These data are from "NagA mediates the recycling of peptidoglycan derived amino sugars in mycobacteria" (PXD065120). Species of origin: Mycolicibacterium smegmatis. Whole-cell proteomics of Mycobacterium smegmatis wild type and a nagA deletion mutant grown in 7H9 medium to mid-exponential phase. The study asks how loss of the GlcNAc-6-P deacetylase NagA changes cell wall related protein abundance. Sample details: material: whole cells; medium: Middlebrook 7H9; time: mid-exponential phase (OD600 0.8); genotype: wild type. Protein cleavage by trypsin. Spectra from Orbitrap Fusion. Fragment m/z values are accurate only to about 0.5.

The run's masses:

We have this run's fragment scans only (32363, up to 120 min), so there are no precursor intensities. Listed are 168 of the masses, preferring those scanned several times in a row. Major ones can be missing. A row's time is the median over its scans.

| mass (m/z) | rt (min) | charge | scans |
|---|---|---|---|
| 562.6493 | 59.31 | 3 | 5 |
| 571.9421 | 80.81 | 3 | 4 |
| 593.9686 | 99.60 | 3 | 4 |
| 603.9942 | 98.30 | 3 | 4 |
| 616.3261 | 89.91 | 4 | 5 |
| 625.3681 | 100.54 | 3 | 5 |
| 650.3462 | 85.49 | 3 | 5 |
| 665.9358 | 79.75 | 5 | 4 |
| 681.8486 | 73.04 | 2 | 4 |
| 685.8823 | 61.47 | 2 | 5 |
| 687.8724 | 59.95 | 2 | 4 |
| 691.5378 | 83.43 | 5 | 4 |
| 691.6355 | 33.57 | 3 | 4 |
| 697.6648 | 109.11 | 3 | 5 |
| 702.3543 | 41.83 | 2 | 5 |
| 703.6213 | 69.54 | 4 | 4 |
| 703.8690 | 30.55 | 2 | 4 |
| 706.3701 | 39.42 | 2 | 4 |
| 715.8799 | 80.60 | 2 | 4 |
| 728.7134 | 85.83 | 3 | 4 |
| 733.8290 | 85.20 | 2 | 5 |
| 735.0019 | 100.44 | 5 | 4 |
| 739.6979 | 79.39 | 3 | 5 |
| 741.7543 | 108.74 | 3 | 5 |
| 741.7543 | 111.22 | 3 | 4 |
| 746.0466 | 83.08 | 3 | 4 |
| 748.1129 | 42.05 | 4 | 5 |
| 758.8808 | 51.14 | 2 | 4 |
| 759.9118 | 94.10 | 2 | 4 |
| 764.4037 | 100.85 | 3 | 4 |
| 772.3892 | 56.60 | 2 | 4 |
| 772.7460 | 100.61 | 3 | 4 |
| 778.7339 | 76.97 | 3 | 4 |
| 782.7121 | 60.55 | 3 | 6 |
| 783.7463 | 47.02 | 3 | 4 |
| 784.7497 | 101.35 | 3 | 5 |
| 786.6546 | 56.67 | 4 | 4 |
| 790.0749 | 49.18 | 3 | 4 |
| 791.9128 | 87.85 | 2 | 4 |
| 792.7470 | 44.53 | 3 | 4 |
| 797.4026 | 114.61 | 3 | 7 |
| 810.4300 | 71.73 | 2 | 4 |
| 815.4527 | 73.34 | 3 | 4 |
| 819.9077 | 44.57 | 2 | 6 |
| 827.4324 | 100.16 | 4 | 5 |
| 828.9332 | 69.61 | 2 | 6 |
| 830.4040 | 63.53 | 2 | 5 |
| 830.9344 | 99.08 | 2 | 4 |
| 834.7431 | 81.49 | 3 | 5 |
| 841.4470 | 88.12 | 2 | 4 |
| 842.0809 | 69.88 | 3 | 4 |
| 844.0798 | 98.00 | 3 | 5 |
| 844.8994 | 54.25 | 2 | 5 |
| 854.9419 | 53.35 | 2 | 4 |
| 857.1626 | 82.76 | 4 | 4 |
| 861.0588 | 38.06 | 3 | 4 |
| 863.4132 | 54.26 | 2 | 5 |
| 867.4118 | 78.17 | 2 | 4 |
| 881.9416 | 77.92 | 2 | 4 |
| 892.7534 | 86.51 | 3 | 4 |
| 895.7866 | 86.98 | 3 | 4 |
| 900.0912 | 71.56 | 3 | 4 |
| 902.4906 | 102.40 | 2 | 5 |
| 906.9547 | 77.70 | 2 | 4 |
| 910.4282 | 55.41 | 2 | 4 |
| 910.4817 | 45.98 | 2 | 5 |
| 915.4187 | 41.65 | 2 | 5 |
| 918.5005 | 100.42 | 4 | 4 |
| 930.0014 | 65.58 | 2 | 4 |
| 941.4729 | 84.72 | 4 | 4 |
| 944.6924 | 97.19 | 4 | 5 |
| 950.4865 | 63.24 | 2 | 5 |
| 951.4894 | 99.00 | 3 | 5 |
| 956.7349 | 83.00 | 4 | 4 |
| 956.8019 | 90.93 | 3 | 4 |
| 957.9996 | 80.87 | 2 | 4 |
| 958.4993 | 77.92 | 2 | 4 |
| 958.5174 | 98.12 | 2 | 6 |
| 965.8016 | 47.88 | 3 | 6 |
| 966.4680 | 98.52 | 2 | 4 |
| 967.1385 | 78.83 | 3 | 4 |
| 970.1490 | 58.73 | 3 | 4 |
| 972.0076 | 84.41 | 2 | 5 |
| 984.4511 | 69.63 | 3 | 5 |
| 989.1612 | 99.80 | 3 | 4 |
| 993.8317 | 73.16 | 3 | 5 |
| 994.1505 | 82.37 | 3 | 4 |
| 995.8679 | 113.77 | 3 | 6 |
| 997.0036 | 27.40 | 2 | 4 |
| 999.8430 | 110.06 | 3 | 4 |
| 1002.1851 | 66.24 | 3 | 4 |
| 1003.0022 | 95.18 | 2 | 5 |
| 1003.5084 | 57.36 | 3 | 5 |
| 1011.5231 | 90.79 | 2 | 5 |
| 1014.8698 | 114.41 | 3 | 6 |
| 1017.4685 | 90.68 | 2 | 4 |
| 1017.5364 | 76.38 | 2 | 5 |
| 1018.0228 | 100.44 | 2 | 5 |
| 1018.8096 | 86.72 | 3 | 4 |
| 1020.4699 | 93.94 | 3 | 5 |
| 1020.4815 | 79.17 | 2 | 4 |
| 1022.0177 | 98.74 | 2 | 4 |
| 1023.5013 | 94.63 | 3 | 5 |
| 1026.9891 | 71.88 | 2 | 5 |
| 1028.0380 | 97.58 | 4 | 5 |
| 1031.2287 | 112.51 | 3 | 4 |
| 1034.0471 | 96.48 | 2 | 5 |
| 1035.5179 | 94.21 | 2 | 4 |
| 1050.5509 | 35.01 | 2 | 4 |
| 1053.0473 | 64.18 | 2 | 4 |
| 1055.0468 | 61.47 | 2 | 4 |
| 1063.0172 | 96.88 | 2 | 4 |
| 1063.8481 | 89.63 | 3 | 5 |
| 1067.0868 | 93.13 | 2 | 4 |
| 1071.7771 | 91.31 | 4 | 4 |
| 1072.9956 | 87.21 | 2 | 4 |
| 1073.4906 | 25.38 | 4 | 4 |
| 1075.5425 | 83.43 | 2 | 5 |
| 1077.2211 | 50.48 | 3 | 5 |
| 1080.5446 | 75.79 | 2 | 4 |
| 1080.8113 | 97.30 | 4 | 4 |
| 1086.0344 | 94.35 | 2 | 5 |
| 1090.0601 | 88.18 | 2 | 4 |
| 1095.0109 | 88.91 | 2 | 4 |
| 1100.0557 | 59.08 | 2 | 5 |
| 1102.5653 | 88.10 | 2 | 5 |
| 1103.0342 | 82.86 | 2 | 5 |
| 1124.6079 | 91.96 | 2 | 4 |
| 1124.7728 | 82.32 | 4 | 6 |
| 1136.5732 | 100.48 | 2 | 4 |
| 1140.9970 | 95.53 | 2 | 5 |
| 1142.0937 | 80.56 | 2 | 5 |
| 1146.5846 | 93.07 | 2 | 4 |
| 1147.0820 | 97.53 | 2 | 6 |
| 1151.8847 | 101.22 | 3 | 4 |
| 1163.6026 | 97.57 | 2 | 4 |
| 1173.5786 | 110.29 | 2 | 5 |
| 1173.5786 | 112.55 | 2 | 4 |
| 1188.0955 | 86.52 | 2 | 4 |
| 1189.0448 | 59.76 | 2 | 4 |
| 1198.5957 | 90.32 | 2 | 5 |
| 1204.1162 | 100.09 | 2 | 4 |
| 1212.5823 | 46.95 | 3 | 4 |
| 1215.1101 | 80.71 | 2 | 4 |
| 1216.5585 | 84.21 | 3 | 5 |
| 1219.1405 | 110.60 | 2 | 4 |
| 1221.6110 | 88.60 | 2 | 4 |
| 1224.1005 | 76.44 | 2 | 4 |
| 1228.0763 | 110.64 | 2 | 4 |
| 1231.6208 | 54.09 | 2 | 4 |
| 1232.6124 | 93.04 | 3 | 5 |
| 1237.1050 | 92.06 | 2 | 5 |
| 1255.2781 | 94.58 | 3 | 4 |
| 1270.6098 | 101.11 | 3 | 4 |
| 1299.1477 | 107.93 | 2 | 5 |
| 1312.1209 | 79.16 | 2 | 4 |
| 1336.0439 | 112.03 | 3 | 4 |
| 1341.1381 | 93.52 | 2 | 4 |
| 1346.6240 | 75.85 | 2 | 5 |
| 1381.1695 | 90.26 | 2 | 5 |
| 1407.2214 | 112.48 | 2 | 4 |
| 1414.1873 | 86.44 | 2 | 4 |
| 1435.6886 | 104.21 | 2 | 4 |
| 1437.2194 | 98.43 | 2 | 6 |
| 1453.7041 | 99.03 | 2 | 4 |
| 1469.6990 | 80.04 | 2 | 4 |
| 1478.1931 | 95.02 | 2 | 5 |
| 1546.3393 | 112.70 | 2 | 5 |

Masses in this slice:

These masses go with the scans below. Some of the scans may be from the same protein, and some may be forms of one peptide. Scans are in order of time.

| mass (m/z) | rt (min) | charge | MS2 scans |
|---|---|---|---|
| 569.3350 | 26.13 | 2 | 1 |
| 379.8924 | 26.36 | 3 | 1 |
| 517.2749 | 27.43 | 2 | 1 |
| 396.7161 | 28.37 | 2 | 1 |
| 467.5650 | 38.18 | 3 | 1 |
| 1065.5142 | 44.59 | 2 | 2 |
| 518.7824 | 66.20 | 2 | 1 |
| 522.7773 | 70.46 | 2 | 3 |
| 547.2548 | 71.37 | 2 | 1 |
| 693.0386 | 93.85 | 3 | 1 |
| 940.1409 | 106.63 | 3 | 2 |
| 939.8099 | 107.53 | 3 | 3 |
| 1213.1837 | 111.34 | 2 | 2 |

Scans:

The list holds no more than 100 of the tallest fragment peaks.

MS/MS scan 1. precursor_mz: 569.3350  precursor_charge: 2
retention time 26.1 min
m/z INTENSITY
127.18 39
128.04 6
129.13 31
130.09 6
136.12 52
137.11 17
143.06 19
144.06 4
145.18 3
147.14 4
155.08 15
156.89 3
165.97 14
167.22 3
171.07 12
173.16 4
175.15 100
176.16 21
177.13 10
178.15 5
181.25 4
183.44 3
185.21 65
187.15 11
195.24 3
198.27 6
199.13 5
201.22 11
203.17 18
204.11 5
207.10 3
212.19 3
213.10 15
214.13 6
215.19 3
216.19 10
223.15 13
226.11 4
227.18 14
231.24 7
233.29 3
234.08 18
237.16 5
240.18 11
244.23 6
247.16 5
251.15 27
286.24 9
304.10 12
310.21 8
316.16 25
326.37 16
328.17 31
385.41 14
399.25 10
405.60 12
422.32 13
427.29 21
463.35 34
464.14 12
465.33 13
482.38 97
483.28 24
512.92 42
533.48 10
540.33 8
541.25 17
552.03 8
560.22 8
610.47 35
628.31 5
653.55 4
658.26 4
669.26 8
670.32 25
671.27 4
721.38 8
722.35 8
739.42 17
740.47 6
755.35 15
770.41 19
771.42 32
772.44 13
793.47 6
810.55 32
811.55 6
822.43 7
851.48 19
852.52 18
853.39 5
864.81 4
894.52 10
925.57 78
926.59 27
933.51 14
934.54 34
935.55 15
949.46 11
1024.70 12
Interpreted peaks: y1 = 175.15, a2 = 185.21, b2-18 = 195.24, b2 = 213.10, b3-18 = 310.21, b3 = 328.17, y3 = 385.41, b4 = 399.25, y8^2 = 463.35, y4-17 = 465.33, y4 = 482.38, y4+i = 483.28, y9^2 = 512.92, y5 = 610.47, y6 = 739.42, y6+i = 740.47, y7-17 = 793.47, y7 = 810.55, y7+i = 811.55, y8 = 925.57, y8+i = 926.59, y9 = 1024.70
Top hit: IVDAEKPPLR - very high, 99%

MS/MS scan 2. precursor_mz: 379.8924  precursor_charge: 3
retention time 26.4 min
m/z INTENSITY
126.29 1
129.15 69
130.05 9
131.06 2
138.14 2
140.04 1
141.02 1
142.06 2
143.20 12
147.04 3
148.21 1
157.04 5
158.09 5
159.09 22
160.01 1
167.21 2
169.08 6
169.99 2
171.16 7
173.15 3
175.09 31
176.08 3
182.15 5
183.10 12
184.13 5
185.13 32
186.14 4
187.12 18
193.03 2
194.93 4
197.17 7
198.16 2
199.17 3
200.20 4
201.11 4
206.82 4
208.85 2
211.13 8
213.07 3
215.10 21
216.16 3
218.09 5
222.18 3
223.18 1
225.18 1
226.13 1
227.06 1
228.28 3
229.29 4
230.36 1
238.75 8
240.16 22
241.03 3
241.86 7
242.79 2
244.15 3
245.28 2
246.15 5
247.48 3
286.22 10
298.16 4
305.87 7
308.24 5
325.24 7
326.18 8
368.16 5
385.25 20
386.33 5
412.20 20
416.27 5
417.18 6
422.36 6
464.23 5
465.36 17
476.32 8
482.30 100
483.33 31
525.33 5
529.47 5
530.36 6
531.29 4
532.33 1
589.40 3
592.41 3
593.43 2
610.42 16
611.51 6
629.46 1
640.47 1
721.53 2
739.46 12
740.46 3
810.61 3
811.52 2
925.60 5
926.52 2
Same neutral mass as scan 1, in a different charge state and at about the same time. The peaks in common include scan 1's b2, y1, y3, y4, y5, y6 and y8.
Interpreted peaks: y1 = 175.09, a2 = 185.13, b2 = 213.07, y3 = 385.25, y3+i = 386.33, y4-17 = 465.36, y4 = 482.30, y4+i = 483.33, y5 = 610.42, y5+i = 611.51, y6 = 739.46, y6+i = 740.46, y8 = 925.60, y8+i = 926.52
Top hit: IVDAEKPPLR - very high, 99%

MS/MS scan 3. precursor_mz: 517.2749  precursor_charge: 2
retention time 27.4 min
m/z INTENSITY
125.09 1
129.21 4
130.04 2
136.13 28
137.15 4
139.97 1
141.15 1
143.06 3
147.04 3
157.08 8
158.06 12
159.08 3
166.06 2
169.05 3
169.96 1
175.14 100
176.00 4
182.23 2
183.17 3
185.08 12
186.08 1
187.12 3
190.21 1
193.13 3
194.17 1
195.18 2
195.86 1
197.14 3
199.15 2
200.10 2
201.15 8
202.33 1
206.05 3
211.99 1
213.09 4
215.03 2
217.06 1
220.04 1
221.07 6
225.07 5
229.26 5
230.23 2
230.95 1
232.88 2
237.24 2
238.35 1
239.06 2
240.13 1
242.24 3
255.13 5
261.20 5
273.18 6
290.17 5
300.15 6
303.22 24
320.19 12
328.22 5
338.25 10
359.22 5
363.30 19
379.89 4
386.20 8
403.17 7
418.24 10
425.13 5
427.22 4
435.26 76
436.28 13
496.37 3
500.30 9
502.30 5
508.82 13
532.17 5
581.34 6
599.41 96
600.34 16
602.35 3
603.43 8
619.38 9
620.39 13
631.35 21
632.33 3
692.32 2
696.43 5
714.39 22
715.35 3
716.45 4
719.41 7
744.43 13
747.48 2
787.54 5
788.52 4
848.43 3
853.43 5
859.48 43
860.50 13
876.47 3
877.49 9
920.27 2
Interpreted peaks: y1-18 = 157.08, y1-17 = 158.06, y1 = 175.14, y2-17 = 273.18, y2 = 290.17, b2-17 = 303.22, b2 = 320.19, y3-17 = 386.20, y3 = 403.17, b3-17 = 418.24, b3 = 435.26, b3+i = 436.28, y4 = 502.30, y5-18 = 581.34, y5 = 599.41, y5+i = 600.34, b5 = 631.35, b5+i = 632.33, y6-18 = 696.43, y6 = 714.39, y6+i = 715.35, a6 = 716.45, b6 = 744.43, y7-17 = 853.43, b7 = 859.48, b7+i = 860.50
Top hit: YRDPVLDR - very high, 99%

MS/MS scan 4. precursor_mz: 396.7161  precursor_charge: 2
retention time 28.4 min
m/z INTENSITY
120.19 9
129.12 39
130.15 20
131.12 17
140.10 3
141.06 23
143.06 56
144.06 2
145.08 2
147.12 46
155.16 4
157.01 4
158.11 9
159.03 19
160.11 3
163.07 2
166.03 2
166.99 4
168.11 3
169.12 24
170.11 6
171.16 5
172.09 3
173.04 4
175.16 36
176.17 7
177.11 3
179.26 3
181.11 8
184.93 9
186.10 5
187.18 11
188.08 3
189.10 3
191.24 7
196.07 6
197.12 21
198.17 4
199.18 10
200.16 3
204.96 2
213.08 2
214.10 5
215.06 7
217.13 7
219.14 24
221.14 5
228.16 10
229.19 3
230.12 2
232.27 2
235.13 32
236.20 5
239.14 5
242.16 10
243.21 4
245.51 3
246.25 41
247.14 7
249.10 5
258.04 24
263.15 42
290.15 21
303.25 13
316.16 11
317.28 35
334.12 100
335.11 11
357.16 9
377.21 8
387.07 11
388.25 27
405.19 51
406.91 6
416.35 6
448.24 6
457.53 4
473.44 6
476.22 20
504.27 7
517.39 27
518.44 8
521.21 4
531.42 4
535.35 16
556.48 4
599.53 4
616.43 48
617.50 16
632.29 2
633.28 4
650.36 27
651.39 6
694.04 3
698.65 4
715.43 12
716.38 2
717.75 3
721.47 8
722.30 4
Interpreted peaks: imm F = 120.19, y1-18 = 129.12, b2 = 143.06, y1 = 147.12, y2-18 = 228.16, y2 = 246.25, b3 = 258.04, y3 = 317.28, y4 = 388.25, b4 = 405.19, b5 = 476.22, y5 = 535.35, y6 = 650.36, y6+i = 651.39, y7 = 721.47, y7+i = 722.30
Top hit: AADFAAVK - very high, 99%

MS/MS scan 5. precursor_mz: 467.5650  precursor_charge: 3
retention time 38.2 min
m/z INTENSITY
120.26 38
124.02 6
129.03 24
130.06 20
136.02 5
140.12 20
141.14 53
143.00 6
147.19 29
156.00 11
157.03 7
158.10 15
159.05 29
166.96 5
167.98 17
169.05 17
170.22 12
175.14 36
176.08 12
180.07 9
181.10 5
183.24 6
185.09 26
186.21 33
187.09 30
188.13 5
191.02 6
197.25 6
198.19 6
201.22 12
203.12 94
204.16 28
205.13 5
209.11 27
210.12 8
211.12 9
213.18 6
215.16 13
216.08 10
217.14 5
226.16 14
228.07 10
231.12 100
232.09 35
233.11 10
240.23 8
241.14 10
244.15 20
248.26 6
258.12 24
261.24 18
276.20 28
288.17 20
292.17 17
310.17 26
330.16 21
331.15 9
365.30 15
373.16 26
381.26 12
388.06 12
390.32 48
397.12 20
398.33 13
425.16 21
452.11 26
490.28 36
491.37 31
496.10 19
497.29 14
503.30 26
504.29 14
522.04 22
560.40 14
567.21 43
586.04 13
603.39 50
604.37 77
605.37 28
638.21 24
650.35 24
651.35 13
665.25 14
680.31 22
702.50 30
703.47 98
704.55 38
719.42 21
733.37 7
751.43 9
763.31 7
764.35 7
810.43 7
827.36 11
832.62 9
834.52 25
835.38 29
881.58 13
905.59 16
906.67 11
Interpreted peaks: imm Y = 136.02, y1-17 = 158.10, y1 = 175.14, b2-18 = 191.02, b2 = 209.11, y2 = 288.17, b3-18 = 292.17, b3 = 310.17, y6 = 810.43
Top hit: HATPIADYDELR - high, 90%

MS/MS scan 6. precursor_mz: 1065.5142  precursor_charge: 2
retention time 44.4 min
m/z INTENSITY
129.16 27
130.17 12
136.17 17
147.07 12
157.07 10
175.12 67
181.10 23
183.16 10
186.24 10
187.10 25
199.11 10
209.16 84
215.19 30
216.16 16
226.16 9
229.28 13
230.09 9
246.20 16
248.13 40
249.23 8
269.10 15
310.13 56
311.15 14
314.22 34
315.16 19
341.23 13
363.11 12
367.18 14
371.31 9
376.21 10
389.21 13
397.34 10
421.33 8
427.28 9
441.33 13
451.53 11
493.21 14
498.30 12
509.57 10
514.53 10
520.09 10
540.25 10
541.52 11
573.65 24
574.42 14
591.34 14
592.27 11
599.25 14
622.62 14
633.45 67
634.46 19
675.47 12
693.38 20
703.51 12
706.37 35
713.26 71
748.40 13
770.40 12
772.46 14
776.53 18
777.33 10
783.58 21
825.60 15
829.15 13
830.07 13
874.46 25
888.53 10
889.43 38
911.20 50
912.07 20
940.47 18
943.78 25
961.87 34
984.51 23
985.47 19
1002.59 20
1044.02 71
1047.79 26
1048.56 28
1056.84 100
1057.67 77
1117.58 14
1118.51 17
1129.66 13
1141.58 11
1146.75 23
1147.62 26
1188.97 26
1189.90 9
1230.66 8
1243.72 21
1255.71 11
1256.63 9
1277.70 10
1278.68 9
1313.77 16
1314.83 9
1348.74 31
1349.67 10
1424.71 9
Against scan 5, this peptide measures about 729.34 Da heavier. Recurring here: scan 5's b2, b3 and y1.
Interpreted peaks: imm Y = 136.17, y1 = 175.12, a2 = 181.10, b2 = 209.16, y2 = 246.20, b3 = 310.13, b4-18 = 389.21, b6 = 591.34, y6 = 633.45, y6+i = 634.46, b7 = 706.37, y12^2 = 713.26, y7 = 748.40, y13^2 = 770.40, y16^2 = 911.20, y17^2 = 961.87, b9 = 984.51, precursor-18^2 = 1056.84, y12 = 1424.71
Top hit: HATPIADYDELRDATNTAR - very high, 99%

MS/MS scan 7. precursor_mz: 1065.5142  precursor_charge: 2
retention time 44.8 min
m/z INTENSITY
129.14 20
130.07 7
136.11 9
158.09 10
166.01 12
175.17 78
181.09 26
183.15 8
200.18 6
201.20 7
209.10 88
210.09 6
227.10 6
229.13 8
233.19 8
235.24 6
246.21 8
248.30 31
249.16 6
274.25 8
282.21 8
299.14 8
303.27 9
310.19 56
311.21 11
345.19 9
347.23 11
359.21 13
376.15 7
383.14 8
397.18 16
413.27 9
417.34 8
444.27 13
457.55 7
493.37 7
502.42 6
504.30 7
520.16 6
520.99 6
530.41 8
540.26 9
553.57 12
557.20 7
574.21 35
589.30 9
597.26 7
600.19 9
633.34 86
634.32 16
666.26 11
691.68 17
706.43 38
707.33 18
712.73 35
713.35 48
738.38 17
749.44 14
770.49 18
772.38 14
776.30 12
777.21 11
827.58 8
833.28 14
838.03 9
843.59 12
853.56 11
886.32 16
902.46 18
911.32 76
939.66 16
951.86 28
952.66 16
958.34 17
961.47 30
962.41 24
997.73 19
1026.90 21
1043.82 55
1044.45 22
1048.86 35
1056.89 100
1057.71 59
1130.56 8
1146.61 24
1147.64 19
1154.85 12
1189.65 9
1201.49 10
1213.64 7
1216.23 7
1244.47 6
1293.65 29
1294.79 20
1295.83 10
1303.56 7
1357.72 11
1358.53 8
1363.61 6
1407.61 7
Same precursor as scan 6 and at about the same time. Shared peaks include that scan's b3, b7, y1, y2, y6, y13^2, y16^2 and y17^2.
Interpreted peaks: imm Y = 136.11, y1-17 = 158.09, y1 = 175.17, a2 = 181.09, b2 = 209.10, y2-17 = 229.13, y2 = 246.21, a3 = 282.21, b3 = 310.19, y3 = 347.23, y4-17 = 444.27, b5-18 = 502.42, y10^2 = 574.21, y6 = 633.34, y6+i = 634.32, b7 = 706.43, b7+i = 707.33, y12^2 = 712.73, y13^2 = 770.49, y16^2 = 911.32, y17^2 = 961.47, precursor-18^2 = 1056.89, y10 = 1146.61, y10+i = 1147.64, y12-17 = 1407.61
Top hit: HATPIADYDELRDATNTAR - very high, 99%

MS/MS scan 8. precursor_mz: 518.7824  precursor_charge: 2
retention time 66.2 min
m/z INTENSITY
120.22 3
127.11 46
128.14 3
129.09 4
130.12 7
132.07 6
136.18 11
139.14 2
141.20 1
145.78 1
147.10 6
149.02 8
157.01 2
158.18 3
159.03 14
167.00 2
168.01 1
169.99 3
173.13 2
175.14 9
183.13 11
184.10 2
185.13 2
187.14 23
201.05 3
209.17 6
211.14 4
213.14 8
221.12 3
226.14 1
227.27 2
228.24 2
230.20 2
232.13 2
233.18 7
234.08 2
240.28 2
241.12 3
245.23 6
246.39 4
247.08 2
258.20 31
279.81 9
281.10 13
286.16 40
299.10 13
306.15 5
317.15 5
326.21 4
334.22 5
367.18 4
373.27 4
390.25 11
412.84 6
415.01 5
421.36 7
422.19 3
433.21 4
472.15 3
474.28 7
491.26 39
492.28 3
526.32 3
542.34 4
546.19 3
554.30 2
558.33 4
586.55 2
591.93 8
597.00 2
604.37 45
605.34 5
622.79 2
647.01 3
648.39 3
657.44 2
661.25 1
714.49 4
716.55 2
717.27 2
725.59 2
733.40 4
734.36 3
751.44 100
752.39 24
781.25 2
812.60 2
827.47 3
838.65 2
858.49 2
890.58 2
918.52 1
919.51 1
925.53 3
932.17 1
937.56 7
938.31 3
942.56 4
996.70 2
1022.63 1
Interpreted peaks: imm F = 120.22, y1-17 = 158.18, imm W = 159.03, y1 = 175.14, y2-17 = 245.23, a2 = 258.20, b2 = 286.16, y4-17 = 373.27, y4 = 390.25, b3 = 433.21, y5-17 = 474.28, y5 = 491.26, y5+i = 492.28, y6 = 604.37, y6+i = 605.34, y7-18 = 733.40, y7 = 751.44, y7+i = 752.39, y8 = 937.56
Top hit: VWFITGASR - very high, 99%

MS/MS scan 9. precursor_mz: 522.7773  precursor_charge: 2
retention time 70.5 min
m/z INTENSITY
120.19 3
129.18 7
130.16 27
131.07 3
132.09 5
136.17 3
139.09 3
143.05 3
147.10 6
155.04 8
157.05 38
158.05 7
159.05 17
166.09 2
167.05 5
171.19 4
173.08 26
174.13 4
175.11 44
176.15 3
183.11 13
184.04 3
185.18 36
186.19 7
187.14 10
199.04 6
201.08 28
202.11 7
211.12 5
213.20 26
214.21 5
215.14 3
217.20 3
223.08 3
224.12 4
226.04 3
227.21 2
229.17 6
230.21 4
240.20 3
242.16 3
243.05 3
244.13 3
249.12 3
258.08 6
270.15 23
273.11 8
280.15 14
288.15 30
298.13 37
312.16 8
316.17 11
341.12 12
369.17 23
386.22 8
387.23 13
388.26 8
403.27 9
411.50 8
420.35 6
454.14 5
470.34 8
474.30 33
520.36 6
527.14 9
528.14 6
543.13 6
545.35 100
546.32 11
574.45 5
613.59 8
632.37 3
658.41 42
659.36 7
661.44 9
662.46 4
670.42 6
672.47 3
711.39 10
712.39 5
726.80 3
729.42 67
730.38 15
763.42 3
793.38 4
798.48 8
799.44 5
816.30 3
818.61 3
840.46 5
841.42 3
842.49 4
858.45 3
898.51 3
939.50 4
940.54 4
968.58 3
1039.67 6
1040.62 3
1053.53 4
Interpreted peaks: y1-18 = 157.05, imm W = 159.05, y1 = 175.11, a2 = 288.15, b2-18 = 298.13, b2 = 316.17, b3-18 = 369.17, y3-17 = 386.22, b3 = 387.23, y3 = 403.27, y4 = 474.30, y5 = 545.35, y5+i = 546.32, y6 = 658.41, y6+i = 659.36, y7-18 = 711.39, y7 = 729.42, y7+i = 730.38, a8 = 842.49, y8-17 = 898.51
Top hit: EWAIAALDR - very high, 98%

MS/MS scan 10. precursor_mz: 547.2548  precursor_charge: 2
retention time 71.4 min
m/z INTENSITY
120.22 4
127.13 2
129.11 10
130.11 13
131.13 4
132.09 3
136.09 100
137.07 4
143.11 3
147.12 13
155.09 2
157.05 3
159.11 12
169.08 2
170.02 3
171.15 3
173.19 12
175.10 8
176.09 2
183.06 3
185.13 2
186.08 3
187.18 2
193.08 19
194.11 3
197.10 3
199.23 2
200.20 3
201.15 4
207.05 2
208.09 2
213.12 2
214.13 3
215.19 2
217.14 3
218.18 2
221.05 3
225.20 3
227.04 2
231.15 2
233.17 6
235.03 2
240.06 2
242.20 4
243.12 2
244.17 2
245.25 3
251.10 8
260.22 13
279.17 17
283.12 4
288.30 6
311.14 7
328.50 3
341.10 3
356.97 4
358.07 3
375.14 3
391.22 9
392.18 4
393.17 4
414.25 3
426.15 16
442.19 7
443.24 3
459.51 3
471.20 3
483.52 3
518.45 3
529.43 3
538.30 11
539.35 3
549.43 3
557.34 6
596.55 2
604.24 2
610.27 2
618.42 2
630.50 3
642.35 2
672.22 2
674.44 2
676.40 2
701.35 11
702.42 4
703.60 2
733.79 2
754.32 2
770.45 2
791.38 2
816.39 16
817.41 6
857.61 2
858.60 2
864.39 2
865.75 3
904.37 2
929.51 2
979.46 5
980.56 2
Interpreted peaks: y1-18 = 129.11, y1-17 = 130.11, imm Y = 136.09, y1 = 147.12, y2-18 = 242.20, y2 = 260.22, b4-18 = 375.14, y3 = 391.22, b4 = 393.17, y4 = 538.30, y4+i = 539.35, y5 = 701.35, y5+i = 702.42, y6 = 816.39, y6+i = 817.41, y7 = 979.46, y7+i = 980.56
Top hit: GGYDYFMLK - very high, 99%

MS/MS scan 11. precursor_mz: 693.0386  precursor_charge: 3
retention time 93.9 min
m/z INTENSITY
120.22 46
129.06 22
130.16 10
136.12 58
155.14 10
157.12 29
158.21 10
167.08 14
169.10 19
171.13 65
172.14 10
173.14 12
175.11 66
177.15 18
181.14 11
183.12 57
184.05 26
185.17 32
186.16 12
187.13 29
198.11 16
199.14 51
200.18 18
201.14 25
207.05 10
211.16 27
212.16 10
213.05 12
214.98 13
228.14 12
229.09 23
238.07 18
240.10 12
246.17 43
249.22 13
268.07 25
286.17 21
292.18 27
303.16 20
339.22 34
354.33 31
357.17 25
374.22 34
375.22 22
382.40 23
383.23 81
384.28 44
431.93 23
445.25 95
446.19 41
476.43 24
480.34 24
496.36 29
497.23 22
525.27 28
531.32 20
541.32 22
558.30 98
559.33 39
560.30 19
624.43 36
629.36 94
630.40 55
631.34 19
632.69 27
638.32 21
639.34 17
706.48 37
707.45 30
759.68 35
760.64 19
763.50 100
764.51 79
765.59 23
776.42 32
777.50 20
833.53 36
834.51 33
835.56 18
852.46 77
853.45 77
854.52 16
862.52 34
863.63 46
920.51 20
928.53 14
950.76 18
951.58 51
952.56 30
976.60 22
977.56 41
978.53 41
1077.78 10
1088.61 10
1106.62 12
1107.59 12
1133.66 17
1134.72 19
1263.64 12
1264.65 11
Interpreted peaks: imm F = 120.22, y1-18 = 157.12, y1 = 175.11, y2-18 = 228.14, y2-17 = 229.09, y2 = 246.17, b3 = 374.22, b9^2 = 525.27, y5-17 or y11-18^2 = 541.32, y5 = 558.30, y5+i = 559.33, y13^2 = 629.36, y15^2 = 759.68, y16^2 = 852.46, b8 = 978.53
Top hit: [Acetyl]-MTVWFITGASRGLGAQIAR - very high, 99%

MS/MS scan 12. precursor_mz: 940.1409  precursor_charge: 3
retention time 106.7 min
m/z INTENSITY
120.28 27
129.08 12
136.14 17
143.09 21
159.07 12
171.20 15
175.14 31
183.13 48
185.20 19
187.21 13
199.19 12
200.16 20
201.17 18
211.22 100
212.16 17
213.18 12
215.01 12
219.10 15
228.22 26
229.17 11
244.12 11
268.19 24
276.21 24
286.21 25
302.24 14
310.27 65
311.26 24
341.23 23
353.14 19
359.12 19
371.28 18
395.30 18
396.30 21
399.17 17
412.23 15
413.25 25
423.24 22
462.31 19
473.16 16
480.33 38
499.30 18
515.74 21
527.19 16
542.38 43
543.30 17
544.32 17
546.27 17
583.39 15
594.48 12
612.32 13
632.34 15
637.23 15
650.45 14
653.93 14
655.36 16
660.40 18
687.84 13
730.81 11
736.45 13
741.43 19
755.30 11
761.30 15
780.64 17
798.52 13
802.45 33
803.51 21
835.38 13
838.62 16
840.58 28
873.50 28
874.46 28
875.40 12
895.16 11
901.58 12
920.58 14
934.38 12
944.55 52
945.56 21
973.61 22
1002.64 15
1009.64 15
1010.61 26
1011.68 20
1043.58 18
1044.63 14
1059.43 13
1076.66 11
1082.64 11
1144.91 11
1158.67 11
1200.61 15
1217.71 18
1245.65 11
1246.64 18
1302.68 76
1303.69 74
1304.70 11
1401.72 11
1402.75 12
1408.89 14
Interpreted peaks: y1 = 175.14, b3-18 = 268.19, y2 = 276.21, b3 = 286.21, a4 = 371.28, y3-18 = 395.30, b4 = 399.17, y3 = 413.25, b5-18 = 480.33, y4 = 542.38, y4+i = 543.30, a6 = 583.39, b7-18 = 650.45, y5 = 655.36, y6 = 802.45, y6+i = 803.51, b9 = 838.62, y15^2 = 840.58, y7 = 873.50, precursor-18^3 = 934.38, y8 = 944.55, y8+i = 945.56, b20^2 = 973.61, b11 = 1010.61, b11+i = 1011.68, y9 = 1043.58, y9+i = 1044.63, b22^2 = 1082.64, y10 = 1158.67, y11 = 1245.65, y12 = 1302.68, y12+i = 1303.69, y13 = 1401.72, y13+i = 1402.75
Top hit: STPLVLGIGDGEMFVGSDVAAFIEHTR - very high, 99%

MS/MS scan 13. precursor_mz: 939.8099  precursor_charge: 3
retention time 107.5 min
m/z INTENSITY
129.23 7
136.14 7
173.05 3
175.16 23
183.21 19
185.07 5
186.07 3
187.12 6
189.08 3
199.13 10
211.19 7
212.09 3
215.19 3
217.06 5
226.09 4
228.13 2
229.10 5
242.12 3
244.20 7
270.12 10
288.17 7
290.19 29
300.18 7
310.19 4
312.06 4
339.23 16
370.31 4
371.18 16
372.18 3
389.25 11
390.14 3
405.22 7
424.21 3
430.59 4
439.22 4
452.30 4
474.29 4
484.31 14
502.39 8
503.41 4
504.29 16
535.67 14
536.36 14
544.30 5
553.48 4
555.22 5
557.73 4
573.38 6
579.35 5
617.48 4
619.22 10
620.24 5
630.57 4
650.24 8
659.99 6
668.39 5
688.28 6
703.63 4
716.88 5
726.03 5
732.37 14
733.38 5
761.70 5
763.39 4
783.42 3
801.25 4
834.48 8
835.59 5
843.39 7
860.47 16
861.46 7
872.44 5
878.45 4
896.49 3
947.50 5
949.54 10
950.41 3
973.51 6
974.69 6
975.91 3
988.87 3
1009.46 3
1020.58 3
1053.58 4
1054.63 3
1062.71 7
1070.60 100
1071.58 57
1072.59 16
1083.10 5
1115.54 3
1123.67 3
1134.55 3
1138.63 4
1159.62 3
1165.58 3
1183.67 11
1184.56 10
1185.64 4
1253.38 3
Interpreted peaks: imm Y = 136.14, y1 = 175.16, b2-18 = 199.13, b2 = 217.06, b3-18 = 270.12, b3 = 288.17, y2 = 290.19, b4-18 = 371.18, b4-18+i = 372.18, b4 = 389.25, b4+i = 390.14, y3 = 405.22, b5-18 = 484.31, b5 = 502.39, y4 = 504.29, y9^2 = 535.67, b6 = 573.38, y5 = 619.22, y5+i = 620.24, b13^2 = 668.39, b7 = 688.28, b14^2 = 726.03, y6 = 732.37, y6+i = 733.38, b8-18 = 783.42, y7 = 860.47, y7+i = 861.46, b9 = 872.44, y9-17 = 1053.58, y9-17+i = 1054.63, y9 = 1070.60, y9+i = 1071.58, b11 = 1115.54, y10 = 1183.67
Top hit: DTATLADLADKYGDALLPLQLDVDDR - very high, 99%

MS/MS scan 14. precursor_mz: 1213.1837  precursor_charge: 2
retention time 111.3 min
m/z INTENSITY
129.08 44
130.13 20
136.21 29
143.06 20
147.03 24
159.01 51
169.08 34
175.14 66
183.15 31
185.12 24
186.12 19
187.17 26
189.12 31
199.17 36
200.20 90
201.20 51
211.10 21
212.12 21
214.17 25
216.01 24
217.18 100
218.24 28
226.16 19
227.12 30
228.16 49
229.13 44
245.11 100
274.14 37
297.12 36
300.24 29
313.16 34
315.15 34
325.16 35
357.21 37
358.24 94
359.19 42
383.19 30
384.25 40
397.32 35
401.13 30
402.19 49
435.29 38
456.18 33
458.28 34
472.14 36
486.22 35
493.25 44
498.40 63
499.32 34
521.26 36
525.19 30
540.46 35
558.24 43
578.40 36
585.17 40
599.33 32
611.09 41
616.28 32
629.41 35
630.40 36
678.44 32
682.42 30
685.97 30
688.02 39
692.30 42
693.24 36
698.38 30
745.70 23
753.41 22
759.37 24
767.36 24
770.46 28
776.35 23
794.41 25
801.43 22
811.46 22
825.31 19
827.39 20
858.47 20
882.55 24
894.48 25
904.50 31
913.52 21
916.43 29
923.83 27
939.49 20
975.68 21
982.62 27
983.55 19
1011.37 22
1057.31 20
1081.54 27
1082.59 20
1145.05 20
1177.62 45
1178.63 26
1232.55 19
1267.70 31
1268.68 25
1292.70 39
Interpreted peaks: imm W = 159.01, y1 = 175.14, b2-17 = 183.15, b2 = 200.20, b3 = 313.16, y3-18 = 383.19, y3 = 401.13, y4 = 498.40, b5-18 = 525.19, y6 = 682.42, b7-17 or y7 = 753.41, b7 = 770.46, y9 = 982.62, y9+i = 983.55, y19^2 = 1057.31, y10 = 1081.54, y10+i = 1082.59, y21^2 = 1177.62, y11 = 1267.70, y11+i = 1268.68
Top hit: AQIETNLFGALWVTQAALPILR - very high, 99%

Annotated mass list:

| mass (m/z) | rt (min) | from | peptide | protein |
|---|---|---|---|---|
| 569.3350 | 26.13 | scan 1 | IVDAEKPPLR | Short chain dehydrogenase (A0QRH0) |
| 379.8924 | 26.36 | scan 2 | IVDAEKPPLR | Short chain dehydrogenase (A0QRH0) |
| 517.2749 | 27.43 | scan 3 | YRDPVLDR | glmS |
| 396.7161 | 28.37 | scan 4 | AADFAAVK | Short chain dehydrogenase (A0QRH0) |
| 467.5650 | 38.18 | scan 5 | HATPIADYDELR | Short chain dehydrogenase (A0QRH0) |
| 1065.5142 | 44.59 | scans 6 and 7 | HATPIADYDELRDATNTAR | Short chain dehydrogenase (A0QRH0) |
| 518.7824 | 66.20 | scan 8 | VWFITGASR | Short chain dehydrogenase (A0QRH0) |
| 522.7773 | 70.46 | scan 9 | EWAIAALDR | Short chain dehydrogenase (A0QRH0) |
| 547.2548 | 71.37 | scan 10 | GGYDYFMLK | glmS |
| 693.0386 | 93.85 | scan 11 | [Acetyl]-MTVWFITGASRGLGAQIAR | a variant or close relative of Short chain dehydrogenase (A0QRH0) |
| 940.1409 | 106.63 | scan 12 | STPLVLGIGDGEMFVGSDVAAFIEHTR | glmS |
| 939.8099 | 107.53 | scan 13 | DTATLADLADKYGDALLPLQLDVDDR | Short chain dehydrogenase (A0QRH0) |
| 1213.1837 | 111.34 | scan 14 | AQIETNLFGALWVTQAALPILR | Short chain dehydrogenase (A0QRH0) |

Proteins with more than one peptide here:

- Scans 1, 2, 4, 5, 6, 7, 8, 9, 11, 13 and 14: 9 peptides of Short chain dehydrogenase (MSMEG_1114, A0QRH0) or of its close relatives.
- Scans 3, 10 and 12: 3 peptides of Glutamine--fructose-6-phosphate aminotransferase [isomerizing] (glmS, O68956). These scans cover residues 187-213, 263-271 and 348-355 of its 628 residues.